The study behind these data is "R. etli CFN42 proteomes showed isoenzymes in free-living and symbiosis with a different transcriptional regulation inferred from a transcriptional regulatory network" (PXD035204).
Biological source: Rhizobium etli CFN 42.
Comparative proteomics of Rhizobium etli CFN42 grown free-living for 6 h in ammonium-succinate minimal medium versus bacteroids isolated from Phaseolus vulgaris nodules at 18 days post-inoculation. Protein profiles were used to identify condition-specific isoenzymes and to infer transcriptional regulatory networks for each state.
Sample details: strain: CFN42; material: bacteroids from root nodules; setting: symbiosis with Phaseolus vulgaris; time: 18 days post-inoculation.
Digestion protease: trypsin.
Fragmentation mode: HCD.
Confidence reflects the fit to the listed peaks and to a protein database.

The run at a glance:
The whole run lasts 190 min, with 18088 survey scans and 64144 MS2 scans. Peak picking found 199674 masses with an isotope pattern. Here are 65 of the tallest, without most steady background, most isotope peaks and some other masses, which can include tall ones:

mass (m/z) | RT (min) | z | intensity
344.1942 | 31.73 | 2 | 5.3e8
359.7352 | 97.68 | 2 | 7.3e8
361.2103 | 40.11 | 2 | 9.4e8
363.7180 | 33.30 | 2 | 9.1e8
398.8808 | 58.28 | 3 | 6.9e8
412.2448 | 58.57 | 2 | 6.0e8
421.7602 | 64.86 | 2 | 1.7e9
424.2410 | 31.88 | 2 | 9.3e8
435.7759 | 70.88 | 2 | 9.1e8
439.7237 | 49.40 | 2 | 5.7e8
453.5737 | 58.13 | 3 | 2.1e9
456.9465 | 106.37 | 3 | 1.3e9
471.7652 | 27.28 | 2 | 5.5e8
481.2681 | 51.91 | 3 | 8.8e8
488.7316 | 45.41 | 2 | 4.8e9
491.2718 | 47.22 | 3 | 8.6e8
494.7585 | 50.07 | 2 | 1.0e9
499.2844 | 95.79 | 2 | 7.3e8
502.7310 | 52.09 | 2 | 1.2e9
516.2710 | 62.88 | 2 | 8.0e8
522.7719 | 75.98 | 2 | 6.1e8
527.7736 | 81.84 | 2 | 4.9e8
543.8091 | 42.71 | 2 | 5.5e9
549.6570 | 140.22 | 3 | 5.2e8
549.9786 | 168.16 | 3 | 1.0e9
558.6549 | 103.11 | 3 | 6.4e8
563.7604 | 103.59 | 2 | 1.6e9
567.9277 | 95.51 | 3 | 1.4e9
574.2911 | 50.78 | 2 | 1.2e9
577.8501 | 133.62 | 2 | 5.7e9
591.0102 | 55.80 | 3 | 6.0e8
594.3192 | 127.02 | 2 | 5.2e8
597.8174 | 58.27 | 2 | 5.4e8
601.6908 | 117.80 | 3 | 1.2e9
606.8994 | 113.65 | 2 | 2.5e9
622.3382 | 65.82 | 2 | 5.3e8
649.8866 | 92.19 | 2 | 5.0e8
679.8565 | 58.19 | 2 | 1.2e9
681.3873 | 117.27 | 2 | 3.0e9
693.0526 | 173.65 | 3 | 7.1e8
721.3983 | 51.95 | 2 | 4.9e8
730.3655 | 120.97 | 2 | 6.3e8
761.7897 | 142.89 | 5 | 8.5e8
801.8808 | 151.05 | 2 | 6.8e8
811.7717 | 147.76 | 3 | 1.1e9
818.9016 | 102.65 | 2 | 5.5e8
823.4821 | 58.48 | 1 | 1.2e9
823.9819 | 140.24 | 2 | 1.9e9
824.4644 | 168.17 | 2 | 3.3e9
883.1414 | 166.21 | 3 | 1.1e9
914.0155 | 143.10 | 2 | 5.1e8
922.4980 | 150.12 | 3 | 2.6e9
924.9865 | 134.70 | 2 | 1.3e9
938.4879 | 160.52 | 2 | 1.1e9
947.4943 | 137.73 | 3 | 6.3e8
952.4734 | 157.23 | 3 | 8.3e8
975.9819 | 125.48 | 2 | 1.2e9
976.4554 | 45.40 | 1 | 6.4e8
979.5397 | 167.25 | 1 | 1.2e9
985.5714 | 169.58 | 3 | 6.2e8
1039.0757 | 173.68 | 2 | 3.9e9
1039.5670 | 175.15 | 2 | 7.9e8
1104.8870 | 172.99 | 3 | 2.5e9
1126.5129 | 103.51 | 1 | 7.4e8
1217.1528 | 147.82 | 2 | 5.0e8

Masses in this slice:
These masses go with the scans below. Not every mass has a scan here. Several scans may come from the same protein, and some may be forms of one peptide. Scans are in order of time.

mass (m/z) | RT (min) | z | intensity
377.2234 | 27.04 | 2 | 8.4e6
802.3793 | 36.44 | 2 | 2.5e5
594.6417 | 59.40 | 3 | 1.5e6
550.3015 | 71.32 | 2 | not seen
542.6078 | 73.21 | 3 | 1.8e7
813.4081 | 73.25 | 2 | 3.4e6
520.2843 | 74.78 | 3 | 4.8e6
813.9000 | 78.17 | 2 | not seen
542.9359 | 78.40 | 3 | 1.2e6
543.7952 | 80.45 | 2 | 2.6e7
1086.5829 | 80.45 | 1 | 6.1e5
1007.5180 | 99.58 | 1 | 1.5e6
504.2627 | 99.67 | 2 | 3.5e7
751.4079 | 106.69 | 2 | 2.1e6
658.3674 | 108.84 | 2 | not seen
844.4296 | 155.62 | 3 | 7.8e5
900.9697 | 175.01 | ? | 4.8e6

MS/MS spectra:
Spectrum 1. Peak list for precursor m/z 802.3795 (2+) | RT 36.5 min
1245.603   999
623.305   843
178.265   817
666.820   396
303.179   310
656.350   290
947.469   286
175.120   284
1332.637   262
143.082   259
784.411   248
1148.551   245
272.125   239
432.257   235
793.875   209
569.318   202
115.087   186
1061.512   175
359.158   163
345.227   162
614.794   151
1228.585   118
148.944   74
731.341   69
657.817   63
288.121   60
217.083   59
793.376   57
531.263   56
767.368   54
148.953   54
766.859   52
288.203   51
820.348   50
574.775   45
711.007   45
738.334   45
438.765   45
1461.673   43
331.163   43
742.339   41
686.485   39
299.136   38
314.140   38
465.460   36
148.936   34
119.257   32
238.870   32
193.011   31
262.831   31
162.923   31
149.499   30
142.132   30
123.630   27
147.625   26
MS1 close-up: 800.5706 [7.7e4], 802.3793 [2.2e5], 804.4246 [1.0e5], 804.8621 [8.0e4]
Ion assignments: 175.120 = y1 +R, 288.203 = y2 +I, 345.227 = y3 +G, 432.257 = y4 +S, 569.318 = y5 +H, 656.350 = y6 +S, 784.411 = y7 +Q, 947.469 = y8 +Y, 1061.512 = y9 +N, 531.263 = y9++, 1148.551 = y10 +S, 574.775 = y10++, 1245.603 = y11 +P, 623.305 = y11++, 1332.637 = y12 +S, 666.820 = y12++, 1461.673 = y13 +E, 731.341 = y13++, 766.859 = y14++ +A, 143.082 = b2 +AA, 272.125 = b3 +E, 359.158 = b4 +S, 820.348 = b8, 1228.585 = y11-NH3, 614.794 = y11-NH3++, 657.817 = y12-H2O++, 115.087 = a2, 331.163 = a4, 793.376 = prec-H2O++, 793.875 = prec-NH3++, 217.083 = internal-ES, 288.121 = internal-AES, 299.136 = internal-PSN, 767.368 = y14++ isotope
Matches:
* AAESPSNYQSHSGIR - 99%

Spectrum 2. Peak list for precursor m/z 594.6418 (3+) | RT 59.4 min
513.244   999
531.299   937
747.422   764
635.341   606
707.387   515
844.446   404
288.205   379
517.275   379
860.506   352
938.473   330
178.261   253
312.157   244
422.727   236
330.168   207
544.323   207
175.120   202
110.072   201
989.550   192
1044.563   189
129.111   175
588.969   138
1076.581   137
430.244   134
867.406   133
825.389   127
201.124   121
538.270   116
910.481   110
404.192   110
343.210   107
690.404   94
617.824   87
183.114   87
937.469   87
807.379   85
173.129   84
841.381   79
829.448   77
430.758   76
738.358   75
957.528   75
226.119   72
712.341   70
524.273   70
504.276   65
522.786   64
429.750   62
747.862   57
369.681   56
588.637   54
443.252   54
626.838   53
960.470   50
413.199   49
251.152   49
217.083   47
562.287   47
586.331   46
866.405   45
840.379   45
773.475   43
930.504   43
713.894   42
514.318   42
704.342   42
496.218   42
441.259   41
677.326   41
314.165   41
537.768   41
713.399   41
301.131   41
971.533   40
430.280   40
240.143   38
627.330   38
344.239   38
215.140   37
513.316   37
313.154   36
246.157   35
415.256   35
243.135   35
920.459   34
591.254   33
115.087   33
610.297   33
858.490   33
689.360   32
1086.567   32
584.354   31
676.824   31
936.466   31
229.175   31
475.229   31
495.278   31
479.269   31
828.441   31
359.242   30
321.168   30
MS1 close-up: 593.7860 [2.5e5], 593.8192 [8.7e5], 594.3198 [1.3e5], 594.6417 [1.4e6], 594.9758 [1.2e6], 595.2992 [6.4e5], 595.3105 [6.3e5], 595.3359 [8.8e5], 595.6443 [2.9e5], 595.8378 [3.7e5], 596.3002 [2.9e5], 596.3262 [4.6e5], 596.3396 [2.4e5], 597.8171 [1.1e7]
Ion assignments: 175.120 = y1 +R, 288.205 = y2 +L, 359.242 = y3 +A, 430.280 = y4 +A, 544.323 = y5 +N, 707.387 = y6 +Y, 844.446 = y7 +H, 422.727 = y7++, 957.528 = y8 +L, 479.269 = y8++, 1044.563 = y9 +S, 522.786 = y9++, 635.341 = y11++ +PQ, 513.244 = b5, 610.297 = b6 +P, 738.358 = b7 +Q, 369.681 = b7++, 825.389 = b8 +S, 413.199 = b8++, 938.473 = b9 +L, 538.270 = b10++ +H, 676.824 = b12++ +YN, 712.341 = b13++ +A, 747.862 = b14++ +A, 496.218 = b5-NH3, 807.379 = b8-H2O, 404.192 = b8-H2O++, 920.459 = b9-H2O, 910.481 = a9, 588.637 = prec-H2O+++, 588.969 = prec-NH3+++, 173.129 = internal-SL-CO, 183.114 = internal-SL-H2O, 201.124 = internal-SL, 226.119 = internal-PQ, 251.152 = internal-LH, 301.131 = internal-HY, 313.154 = internal-PQS, 110.072 = immonium H, 677.326 = b12++ isotope
Matches:
* RGSPDPQSLHYNAALR - 99%

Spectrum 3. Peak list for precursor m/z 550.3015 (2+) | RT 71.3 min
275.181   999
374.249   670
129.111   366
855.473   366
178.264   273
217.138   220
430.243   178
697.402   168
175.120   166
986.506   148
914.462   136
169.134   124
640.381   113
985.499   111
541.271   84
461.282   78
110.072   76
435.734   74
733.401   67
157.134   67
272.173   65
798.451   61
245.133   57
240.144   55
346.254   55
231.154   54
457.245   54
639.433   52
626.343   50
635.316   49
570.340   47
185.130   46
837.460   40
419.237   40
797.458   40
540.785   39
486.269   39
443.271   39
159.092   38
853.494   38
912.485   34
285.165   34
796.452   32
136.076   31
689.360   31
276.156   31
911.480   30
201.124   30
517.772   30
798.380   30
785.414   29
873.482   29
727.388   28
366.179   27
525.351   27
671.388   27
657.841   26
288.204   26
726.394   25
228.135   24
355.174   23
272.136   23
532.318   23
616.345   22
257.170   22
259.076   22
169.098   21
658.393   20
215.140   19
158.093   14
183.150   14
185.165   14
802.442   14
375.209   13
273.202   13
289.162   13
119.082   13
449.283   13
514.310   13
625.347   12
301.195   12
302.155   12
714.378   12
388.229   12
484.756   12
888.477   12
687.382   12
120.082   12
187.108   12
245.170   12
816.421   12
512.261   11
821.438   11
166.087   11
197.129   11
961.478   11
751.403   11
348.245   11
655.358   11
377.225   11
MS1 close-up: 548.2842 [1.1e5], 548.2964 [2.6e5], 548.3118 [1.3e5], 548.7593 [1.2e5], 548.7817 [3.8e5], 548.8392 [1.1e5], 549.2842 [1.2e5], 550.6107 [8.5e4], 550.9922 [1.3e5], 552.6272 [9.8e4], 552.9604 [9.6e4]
Ion assignments: 175.120 = y1 +R, 430.243 = y4 +PAS, 640.381 = y6 +PI, 697.402 = y7 +G, 853.494 = y9 +GV, 158.093 = y1-NH3
Matches:
* VM[Oxidation]GVGPIPASR - 90%

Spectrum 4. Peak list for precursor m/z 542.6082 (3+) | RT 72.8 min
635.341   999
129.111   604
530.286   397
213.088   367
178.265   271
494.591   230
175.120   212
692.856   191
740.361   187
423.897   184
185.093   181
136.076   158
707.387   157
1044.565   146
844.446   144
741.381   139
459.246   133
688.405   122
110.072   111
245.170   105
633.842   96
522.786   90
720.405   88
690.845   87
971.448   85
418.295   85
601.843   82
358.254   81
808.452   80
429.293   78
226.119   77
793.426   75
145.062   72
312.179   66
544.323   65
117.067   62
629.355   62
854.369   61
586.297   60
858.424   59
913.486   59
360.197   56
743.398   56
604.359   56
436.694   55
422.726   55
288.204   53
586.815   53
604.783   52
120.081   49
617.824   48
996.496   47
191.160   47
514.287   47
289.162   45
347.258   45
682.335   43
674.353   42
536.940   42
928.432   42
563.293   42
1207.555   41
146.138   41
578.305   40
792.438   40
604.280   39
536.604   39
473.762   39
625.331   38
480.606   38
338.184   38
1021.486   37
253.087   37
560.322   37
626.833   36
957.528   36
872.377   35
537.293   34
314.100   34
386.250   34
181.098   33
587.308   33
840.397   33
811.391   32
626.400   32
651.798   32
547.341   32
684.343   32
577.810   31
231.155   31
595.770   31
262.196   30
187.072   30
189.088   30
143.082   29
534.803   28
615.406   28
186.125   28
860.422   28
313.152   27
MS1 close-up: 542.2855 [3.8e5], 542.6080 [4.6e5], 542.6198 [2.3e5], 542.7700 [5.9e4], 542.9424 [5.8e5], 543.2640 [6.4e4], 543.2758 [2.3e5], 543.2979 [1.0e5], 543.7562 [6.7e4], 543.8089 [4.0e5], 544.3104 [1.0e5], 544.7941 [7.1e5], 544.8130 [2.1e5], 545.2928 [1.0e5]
Against scan 2, the neutral mass is about 156.10 Da lighter. The peaks in common include scan 2's y5, y6, y7, y7++, y8, y9, y9++ and y11++.
Ion assignments: 175.120 = y1 +R, 288.204 = y2 +L, 544.323 = y5 +NAA, 707.387 = y6 +Y, 844.446 = y7 +H, 422.726 = y7++, 957.528 = y8 +L, 1044.565 = y9 +S, 522.786 = y9++, 586.815 = y10++ +Q, 635.341 = y11++ +P, 692.856 = y12++ +D, 741.381 = y13++ +P, 494.591 = y13+++, 145.062 = b2 +GS, 577.810 = y10-H2O++, 578.305 = y10-NH3++, 626.833 = y11-NH3++, 684.343 = y12-NH3++, 117.067 = a2, 536.604 = prec-H2O+++, 313.152 = internal-PQS, 338.184 = internal-SLH, 563.293 = internal-PQSLH, 110.072 = immonium H, 136.076 = immonium Y, 536.940 = prec-H2O+++ isotope
Matches:
* GSPDPQSLHYNAALR - 99%

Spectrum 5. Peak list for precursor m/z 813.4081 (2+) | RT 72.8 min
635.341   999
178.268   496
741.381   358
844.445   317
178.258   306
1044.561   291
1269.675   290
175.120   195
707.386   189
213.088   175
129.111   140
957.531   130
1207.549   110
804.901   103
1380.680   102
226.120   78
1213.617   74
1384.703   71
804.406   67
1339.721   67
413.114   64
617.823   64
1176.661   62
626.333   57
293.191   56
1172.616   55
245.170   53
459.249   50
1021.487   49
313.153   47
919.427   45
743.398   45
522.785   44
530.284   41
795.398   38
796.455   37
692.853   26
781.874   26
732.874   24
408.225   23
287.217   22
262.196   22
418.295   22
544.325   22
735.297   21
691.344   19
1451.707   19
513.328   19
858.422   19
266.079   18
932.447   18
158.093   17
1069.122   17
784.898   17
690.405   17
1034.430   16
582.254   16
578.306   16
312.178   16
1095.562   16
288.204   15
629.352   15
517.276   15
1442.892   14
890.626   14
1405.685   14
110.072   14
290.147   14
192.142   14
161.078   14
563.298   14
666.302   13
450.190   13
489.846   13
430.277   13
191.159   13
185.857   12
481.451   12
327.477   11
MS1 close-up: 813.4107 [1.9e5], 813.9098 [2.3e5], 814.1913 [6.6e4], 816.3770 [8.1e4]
The same neutral mass as scan 4, at another charge and at about the same time. Shared peaks include that scan's y6, y7, y8, y9, y9++, y11++, y12++ and y13++.
Ion assignments: 175.120 = y1 +R, 288.204 = y2 +L, 430.277 = y4 +AA, 544.325 = y5 +N, 707.386 = y6 +Y, 844.445 = y7 +H, 957.531 = y8 +L, 1044.561 = y9 +S, 522.785 = y9++, 1172.616 = y10 +Q, 1269.675 = y11 +P, 635.341 = y11++, 1384.703 = y12 +D, 692.853 = y12++, 741.381 = y13++ +P, 784.898 = y14++ +S, 582.254 = b6, 919.427 = b9 +SLH, 1451.707 = b14, 158.093 = y1-NH3, 578.306 = y10-NH3++, 626.333 = y11-H2O++, 732.874 = y13-NH3++, 804.406 = prec-H2O++, 804.901 = prec-NH3++, 213.088 = internal-PD, 226.120 = internal-PQ, 313.153 = internal-PQS, 563.298 = internal-PQSLH, 110.072 = immonium H
Matches:
* GSPDPQSLHYNAALR - 99%

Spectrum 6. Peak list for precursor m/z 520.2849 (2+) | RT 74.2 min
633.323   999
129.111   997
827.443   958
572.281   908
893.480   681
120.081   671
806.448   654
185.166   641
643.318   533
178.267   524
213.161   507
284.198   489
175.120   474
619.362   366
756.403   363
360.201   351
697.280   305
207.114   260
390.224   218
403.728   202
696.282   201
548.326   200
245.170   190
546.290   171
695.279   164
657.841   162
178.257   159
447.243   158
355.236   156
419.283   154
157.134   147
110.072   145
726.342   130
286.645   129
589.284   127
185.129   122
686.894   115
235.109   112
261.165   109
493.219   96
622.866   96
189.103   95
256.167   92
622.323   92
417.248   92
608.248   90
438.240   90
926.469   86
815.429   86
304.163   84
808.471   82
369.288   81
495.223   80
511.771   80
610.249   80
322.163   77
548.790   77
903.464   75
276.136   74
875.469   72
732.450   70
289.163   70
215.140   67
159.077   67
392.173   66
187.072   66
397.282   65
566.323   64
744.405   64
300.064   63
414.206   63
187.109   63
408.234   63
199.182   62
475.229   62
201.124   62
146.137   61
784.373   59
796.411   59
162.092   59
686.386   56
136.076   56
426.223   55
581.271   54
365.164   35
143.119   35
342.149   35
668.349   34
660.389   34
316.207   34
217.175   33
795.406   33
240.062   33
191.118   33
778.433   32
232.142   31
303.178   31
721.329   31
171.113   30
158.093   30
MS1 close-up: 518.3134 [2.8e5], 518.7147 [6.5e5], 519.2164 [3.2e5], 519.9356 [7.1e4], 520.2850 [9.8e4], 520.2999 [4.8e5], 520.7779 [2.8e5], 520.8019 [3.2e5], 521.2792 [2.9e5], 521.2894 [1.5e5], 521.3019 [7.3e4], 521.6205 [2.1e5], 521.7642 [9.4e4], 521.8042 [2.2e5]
Ion assignments: no assignments
Matches: not identified
Several fragments fit a peptide of similar m/z: LVALAPDAGGR (2+), giving 175.120 = y1, 213.161 = b2, 232.142 = y2, 284.198 = b3, 289.163 = y3, 360.201 = y4, 397.282 = b4, 475.229 = y5, 572.281 = y6, 643.318 = y7, 756.403 = y8, 827.443 = y9

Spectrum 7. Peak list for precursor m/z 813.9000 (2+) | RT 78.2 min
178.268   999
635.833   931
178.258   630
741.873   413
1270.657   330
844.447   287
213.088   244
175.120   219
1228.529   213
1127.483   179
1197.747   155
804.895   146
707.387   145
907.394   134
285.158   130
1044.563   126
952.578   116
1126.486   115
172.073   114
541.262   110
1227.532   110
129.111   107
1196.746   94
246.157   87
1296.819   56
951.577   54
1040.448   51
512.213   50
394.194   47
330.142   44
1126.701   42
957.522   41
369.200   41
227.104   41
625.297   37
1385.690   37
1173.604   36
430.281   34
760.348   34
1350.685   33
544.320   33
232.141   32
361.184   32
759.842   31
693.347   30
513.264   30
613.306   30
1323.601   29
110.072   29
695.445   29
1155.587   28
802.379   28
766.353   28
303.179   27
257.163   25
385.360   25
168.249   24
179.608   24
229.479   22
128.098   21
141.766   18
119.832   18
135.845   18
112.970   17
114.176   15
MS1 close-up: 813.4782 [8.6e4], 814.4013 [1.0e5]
Against scan 4, the neutral mass is about 0.98 Da heavier. Recurring here: that scan's y1, y5, y6, y7, y8 and y9. Shifted by that mass, divided by the ion's charge: scan 4's y11++ to 635.833, y12++ to 693.347, y13++ to 741.873.
Ion assignments: 175.120 = y1 +R, 430.281 = y4 +AAL, 544.320 = y5 +N, 707.387 = y6 +Y, 844.447 = y7 +H, 957.522 = y8 +L, 1044.563 = y9 +S, 1173.604 = y10 +Q[Deamidated], 1270.657 = y11 +P, 635.833 = y11++, 1385.690 = y12 +D, 693.347 = y12++, 741.873 = y13++ +P, 1155.587 = y10-H2O, 804.895 = prec-H2O++, 110.072 = immonium H
Matches:
* GSPDPQ[Deamidated]SLHYNAALR - 99%

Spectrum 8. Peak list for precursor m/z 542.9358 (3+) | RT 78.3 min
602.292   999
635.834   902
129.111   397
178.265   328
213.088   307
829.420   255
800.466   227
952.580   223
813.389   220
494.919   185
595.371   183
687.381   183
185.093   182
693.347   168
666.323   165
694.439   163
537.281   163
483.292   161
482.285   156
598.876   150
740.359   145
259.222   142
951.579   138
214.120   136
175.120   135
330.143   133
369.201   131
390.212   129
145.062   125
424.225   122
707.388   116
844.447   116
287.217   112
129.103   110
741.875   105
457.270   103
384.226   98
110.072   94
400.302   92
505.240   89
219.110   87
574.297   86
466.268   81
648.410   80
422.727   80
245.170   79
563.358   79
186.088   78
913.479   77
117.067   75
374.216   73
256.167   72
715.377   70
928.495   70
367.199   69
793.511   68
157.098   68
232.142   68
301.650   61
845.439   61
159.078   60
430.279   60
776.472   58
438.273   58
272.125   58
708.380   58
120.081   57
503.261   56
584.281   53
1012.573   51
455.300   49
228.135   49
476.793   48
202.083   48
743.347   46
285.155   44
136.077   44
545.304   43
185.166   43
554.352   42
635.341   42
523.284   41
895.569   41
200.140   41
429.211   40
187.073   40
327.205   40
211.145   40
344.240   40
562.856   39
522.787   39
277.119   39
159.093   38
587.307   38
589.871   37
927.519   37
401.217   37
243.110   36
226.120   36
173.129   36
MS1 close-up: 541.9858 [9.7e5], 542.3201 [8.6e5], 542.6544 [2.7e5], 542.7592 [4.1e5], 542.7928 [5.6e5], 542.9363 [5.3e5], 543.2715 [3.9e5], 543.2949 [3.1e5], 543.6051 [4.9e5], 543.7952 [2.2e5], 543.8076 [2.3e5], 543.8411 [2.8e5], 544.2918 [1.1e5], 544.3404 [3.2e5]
Same neutral mass as scan 7, at another charge and at about the same time. Recurring here: scan 7's y1, y4, y6, y7, y11++, y12++ and y13++.
Ion assignments: 175.120 = y1 +R, 430.279 = y4 +AAL, 707.388 = y6 +YN, 844.447 = y7 +H, 422.727 = y7++, 522.787 = y9++ +SL, 587.307 = y10++ +Q[Deamidated], 635.834 = y11++ +P, 693.347 = y12++ +D, 741.875 = y13++ +P, 494.919 = y13+++, 145.062 = b2 +GS, 117.067 = a2, 214.120 = a3, 110.072 = immonium H, 136.077 = immonium Y, 523.284 = y9++ isotope
Matches:
* GSPDPQ[Deamidated]SLHYNAALR - 90%
* GSPDPQSLHYN[Deamidated]AALR - 10%
Same sequence; the site is what is uncertain.

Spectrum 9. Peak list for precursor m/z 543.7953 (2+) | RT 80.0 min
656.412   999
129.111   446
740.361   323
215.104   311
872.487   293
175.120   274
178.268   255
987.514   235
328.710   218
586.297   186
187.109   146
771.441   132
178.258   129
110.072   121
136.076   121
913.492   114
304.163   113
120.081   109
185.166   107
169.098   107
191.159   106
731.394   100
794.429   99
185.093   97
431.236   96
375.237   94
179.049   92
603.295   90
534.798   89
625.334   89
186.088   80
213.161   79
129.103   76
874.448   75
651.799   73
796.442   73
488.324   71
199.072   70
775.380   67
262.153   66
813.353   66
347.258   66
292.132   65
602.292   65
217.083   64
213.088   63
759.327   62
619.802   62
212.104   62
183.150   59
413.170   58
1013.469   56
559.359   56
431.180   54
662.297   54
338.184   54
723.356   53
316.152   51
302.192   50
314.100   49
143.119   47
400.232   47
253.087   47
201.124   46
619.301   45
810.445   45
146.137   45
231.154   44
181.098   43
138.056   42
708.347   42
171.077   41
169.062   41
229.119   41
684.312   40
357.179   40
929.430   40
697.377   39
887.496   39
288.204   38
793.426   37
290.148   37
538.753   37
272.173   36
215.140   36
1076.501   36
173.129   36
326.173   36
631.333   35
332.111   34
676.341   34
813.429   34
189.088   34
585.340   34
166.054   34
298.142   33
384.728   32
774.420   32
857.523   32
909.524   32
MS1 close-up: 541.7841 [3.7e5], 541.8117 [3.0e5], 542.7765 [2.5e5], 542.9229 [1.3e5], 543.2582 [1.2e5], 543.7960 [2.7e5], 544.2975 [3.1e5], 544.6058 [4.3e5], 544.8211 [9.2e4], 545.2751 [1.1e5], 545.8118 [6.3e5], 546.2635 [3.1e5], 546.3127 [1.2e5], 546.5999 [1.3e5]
Ion assignments: 175.120 = y1 +R, 262.153 = y2 +S, 375.237 = y3 +L, 488.324 = y4 +L, 559.359 = y5 +A, 656.412 = y6 +P, 328.710 = y6++, 771.441 = y7 +D, 872.487 = y8 +T, 987.514 = y9 +D, 215.104 = b2 +VD, 316.152 = b3 +T, 431.180 = b4 +D, 298.142 = b3-H2O, 413.170 = b4-H2O, 187.109 = a2, 314.100 = internal-DTD-H2O, 332.111 = internal-DTD
Matches:
* VDTDPALLSR - 99%

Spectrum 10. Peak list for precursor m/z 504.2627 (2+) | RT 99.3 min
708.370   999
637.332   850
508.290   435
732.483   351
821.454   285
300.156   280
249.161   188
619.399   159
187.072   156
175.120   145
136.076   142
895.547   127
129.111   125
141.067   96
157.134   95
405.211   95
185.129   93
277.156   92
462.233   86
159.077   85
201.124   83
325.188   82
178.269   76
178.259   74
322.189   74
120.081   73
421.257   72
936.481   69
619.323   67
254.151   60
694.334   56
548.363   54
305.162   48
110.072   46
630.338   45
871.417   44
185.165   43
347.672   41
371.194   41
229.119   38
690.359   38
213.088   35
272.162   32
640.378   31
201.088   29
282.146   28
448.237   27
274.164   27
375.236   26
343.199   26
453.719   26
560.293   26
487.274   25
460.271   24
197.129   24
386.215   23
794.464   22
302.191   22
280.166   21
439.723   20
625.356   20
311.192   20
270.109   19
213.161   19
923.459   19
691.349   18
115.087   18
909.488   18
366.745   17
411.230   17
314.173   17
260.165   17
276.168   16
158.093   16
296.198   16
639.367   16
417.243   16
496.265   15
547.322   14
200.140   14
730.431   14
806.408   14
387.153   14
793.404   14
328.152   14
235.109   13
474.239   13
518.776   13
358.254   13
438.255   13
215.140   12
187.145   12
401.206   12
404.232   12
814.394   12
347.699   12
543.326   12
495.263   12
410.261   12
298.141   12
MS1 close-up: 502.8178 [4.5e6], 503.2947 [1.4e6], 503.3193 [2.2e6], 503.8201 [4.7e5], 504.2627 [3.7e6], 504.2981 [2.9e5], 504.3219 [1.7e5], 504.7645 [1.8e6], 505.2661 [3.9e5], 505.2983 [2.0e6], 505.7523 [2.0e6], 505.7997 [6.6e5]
Ion assignments: 175.120 = y1 +R, 322.189 = y2 +F, 421.257 = y3 +V, 508.290 = y4 +S, 637.332 = y5 +E, 708.370 = y6 +A, 821.454 = y7 +L, 411.230 = y7++, 936.481 = y8 +D, 187.072 = b2 +AD, 300.156 = b3 +L, 371.194 = b4 +A, 158.093 = y1-NH3, 305.162 = y2-NH3, 404.232 = y3-NH3, 619.323 = y5-H2O, 690.359 = y6-H2O, 691.349 = y6-NH3, 282.146 = b3-H2O, 159.077 = a2, 272.162 = a3, 343.199 = a4, 495.263 = prec-H2O++, 157.134 = internal-LA-CO, 185.129 = internal-LA, 201.088 = internal-AE, 201.124 = internal-DL-CO, 229.119 = internal-DL, 314.173 = internal-LAE, 401.206 = internal-LAES, 120.081 = immonium F
Matches:
* ADLAESVFR - 99%

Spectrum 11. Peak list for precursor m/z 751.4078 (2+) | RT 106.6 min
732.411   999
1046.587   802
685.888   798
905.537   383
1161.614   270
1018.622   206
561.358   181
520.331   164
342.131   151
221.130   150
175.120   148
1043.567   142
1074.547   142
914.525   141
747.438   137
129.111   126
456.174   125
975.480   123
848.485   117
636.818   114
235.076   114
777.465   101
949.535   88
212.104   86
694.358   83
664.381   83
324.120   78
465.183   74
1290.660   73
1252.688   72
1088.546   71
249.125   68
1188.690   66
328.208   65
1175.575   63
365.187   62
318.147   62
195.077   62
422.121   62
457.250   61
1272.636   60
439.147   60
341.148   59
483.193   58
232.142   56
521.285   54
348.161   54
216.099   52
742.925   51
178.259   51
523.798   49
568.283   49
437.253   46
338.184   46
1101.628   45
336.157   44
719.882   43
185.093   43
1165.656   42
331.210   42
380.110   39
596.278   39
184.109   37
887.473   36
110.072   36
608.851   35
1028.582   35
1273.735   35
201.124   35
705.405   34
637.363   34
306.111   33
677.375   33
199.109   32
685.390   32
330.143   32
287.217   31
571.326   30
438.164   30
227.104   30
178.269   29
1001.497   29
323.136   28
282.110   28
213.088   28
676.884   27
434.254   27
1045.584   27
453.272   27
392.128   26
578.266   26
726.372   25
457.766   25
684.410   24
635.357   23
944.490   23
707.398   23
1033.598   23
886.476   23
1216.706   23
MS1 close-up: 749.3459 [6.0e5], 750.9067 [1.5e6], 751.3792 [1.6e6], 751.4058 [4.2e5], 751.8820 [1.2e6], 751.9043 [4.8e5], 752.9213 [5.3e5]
Ion assignments: no assignments
Matches: none found

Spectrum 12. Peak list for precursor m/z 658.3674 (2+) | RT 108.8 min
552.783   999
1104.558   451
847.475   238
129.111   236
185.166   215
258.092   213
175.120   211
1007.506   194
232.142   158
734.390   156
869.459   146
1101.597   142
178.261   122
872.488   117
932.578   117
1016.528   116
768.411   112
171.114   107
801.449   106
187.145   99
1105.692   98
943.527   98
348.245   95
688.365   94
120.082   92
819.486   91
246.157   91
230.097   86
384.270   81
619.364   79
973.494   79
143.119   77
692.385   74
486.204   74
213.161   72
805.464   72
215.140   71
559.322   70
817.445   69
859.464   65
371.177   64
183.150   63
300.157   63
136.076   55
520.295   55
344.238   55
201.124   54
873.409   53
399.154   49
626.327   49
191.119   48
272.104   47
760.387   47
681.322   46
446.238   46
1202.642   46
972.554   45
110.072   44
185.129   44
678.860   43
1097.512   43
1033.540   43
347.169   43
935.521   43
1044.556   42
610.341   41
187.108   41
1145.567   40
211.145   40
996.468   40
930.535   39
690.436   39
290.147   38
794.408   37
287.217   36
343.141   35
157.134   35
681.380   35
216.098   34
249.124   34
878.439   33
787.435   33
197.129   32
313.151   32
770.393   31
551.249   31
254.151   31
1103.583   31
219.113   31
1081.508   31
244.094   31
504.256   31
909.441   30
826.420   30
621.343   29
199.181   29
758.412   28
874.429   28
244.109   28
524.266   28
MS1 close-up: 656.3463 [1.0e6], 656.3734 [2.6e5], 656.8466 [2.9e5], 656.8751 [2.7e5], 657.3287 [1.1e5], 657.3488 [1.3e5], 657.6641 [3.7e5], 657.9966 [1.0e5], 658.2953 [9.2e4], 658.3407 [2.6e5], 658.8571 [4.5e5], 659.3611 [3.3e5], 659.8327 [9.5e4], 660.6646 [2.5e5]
Ion assignments: 175.120 = y1 +R, 246.157 = y2 +A, 446.238 = y4 +AE, 559.322 = y5 +L, 688.365 = y6 +E, 801.449 = y7 +L, 872.488 = y8 +A, 943.527 = y9 +A, 1101.597 = y11 +GT, 1202.642 = y12 +T, 215.140 = b2 +IT, 197.129 = b2-H2O, 254.151 = b3-H2O, 187.145 = a2
Matches:
* ITGTAALELAEAR - 99%

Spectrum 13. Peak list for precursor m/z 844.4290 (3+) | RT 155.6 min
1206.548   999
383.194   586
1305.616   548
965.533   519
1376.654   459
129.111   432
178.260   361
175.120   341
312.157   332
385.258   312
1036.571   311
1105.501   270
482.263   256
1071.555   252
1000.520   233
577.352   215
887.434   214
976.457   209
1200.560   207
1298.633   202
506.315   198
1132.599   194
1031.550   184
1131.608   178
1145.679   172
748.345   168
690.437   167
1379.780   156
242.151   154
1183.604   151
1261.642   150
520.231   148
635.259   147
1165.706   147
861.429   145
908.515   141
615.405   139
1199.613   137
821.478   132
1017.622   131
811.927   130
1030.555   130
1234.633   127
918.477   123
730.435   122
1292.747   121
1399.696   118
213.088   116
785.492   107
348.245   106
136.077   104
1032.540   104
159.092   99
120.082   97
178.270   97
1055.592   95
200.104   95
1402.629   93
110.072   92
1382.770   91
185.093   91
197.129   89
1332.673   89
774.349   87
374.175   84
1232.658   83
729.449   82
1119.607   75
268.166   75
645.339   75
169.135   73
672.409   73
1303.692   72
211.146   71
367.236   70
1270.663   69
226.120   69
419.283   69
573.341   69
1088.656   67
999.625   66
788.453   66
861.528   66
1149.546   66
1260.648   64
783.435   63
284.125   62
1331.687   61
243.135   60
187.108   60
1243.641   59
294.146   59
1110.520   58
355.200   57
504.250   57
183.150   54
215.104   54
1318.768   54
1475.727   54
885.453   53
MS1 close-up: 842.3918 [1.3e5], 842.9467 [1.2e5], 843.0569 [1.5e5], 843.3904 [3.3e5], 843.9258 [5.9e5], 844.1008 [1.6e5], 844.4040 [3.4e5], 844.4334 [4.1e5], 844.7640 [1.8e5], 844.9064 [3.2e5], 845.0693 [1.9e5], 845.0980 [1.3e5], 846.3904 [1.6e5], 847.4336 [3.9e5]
Ion assignments: no assignments
Matches: unidentified

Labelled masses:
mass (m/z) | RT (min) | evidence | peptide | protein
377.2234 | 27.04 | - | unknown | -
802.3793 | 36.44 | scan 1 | AAESPSNYQSHSGIR | Uncharacterized protein (A0AAN1BF13)
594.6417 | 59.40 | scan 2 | RGSPDPQSLHYNAALR | Uncharacterized protein (A0AAN1BF13)
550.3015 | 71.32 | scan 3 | VM[Oxidation]GVGPIPASR | pcaF
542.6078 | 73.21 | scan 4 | GSPDPQSLHYNAALR | Uncharacterized protein (A0AAN1BF13)
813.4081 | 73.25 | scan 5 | GSPDPQSLHYNAALR | Uncharacterized protein (A0AAN1BF13)
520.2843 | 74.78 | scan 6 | unknown | -
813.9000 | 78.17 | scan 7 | GSPDPQ[Deamidated]SLHYNAALR | Uncharacterized protein (A0AAN1BF13)
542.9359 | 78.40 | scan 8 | GSPDPQ[Deamidated]SLHYNAALR (site uncertain) | Uncharacterized protein (A0AAN1BF13)
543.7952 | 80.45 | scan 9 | VDTDPALLSR | Uncharacterized protein (A0AAN1BF13)
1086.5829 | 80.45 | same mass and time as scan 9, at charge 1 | VDTDPALLSR | Uncharacterized protein (A0AAN1BF13)
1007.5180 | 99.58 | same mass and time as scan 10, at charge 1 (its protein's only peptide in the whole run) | ADLAESVFR | ihfA (rests on one peptide)
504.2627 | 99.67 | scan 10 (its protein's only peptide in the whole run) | ADLAESVFR | ihfA (rests on one peptide)
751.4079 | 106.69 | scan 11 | unknown | -
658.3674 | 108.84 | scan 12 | ITGTAALELAEAR | pcaF
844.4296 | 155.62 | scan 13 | unknown | -
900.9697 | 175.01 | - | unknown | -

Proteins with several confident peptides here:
- Scans 1, 2, 4, 5, 7, 8 and 9: 4 peptides of Uncharacterized protein (NXC12_CH01986, A0AAN1BF13). These scans cover residues 18-42 and 59-74 of its 103 residues.
- Scans 3 and 12: 2 peptides of Beta-ketoadipyl-CoA thiolase (pcaF, Q2K0J2). These scans cover residues 294-304 and 366-378 of its 401 residues.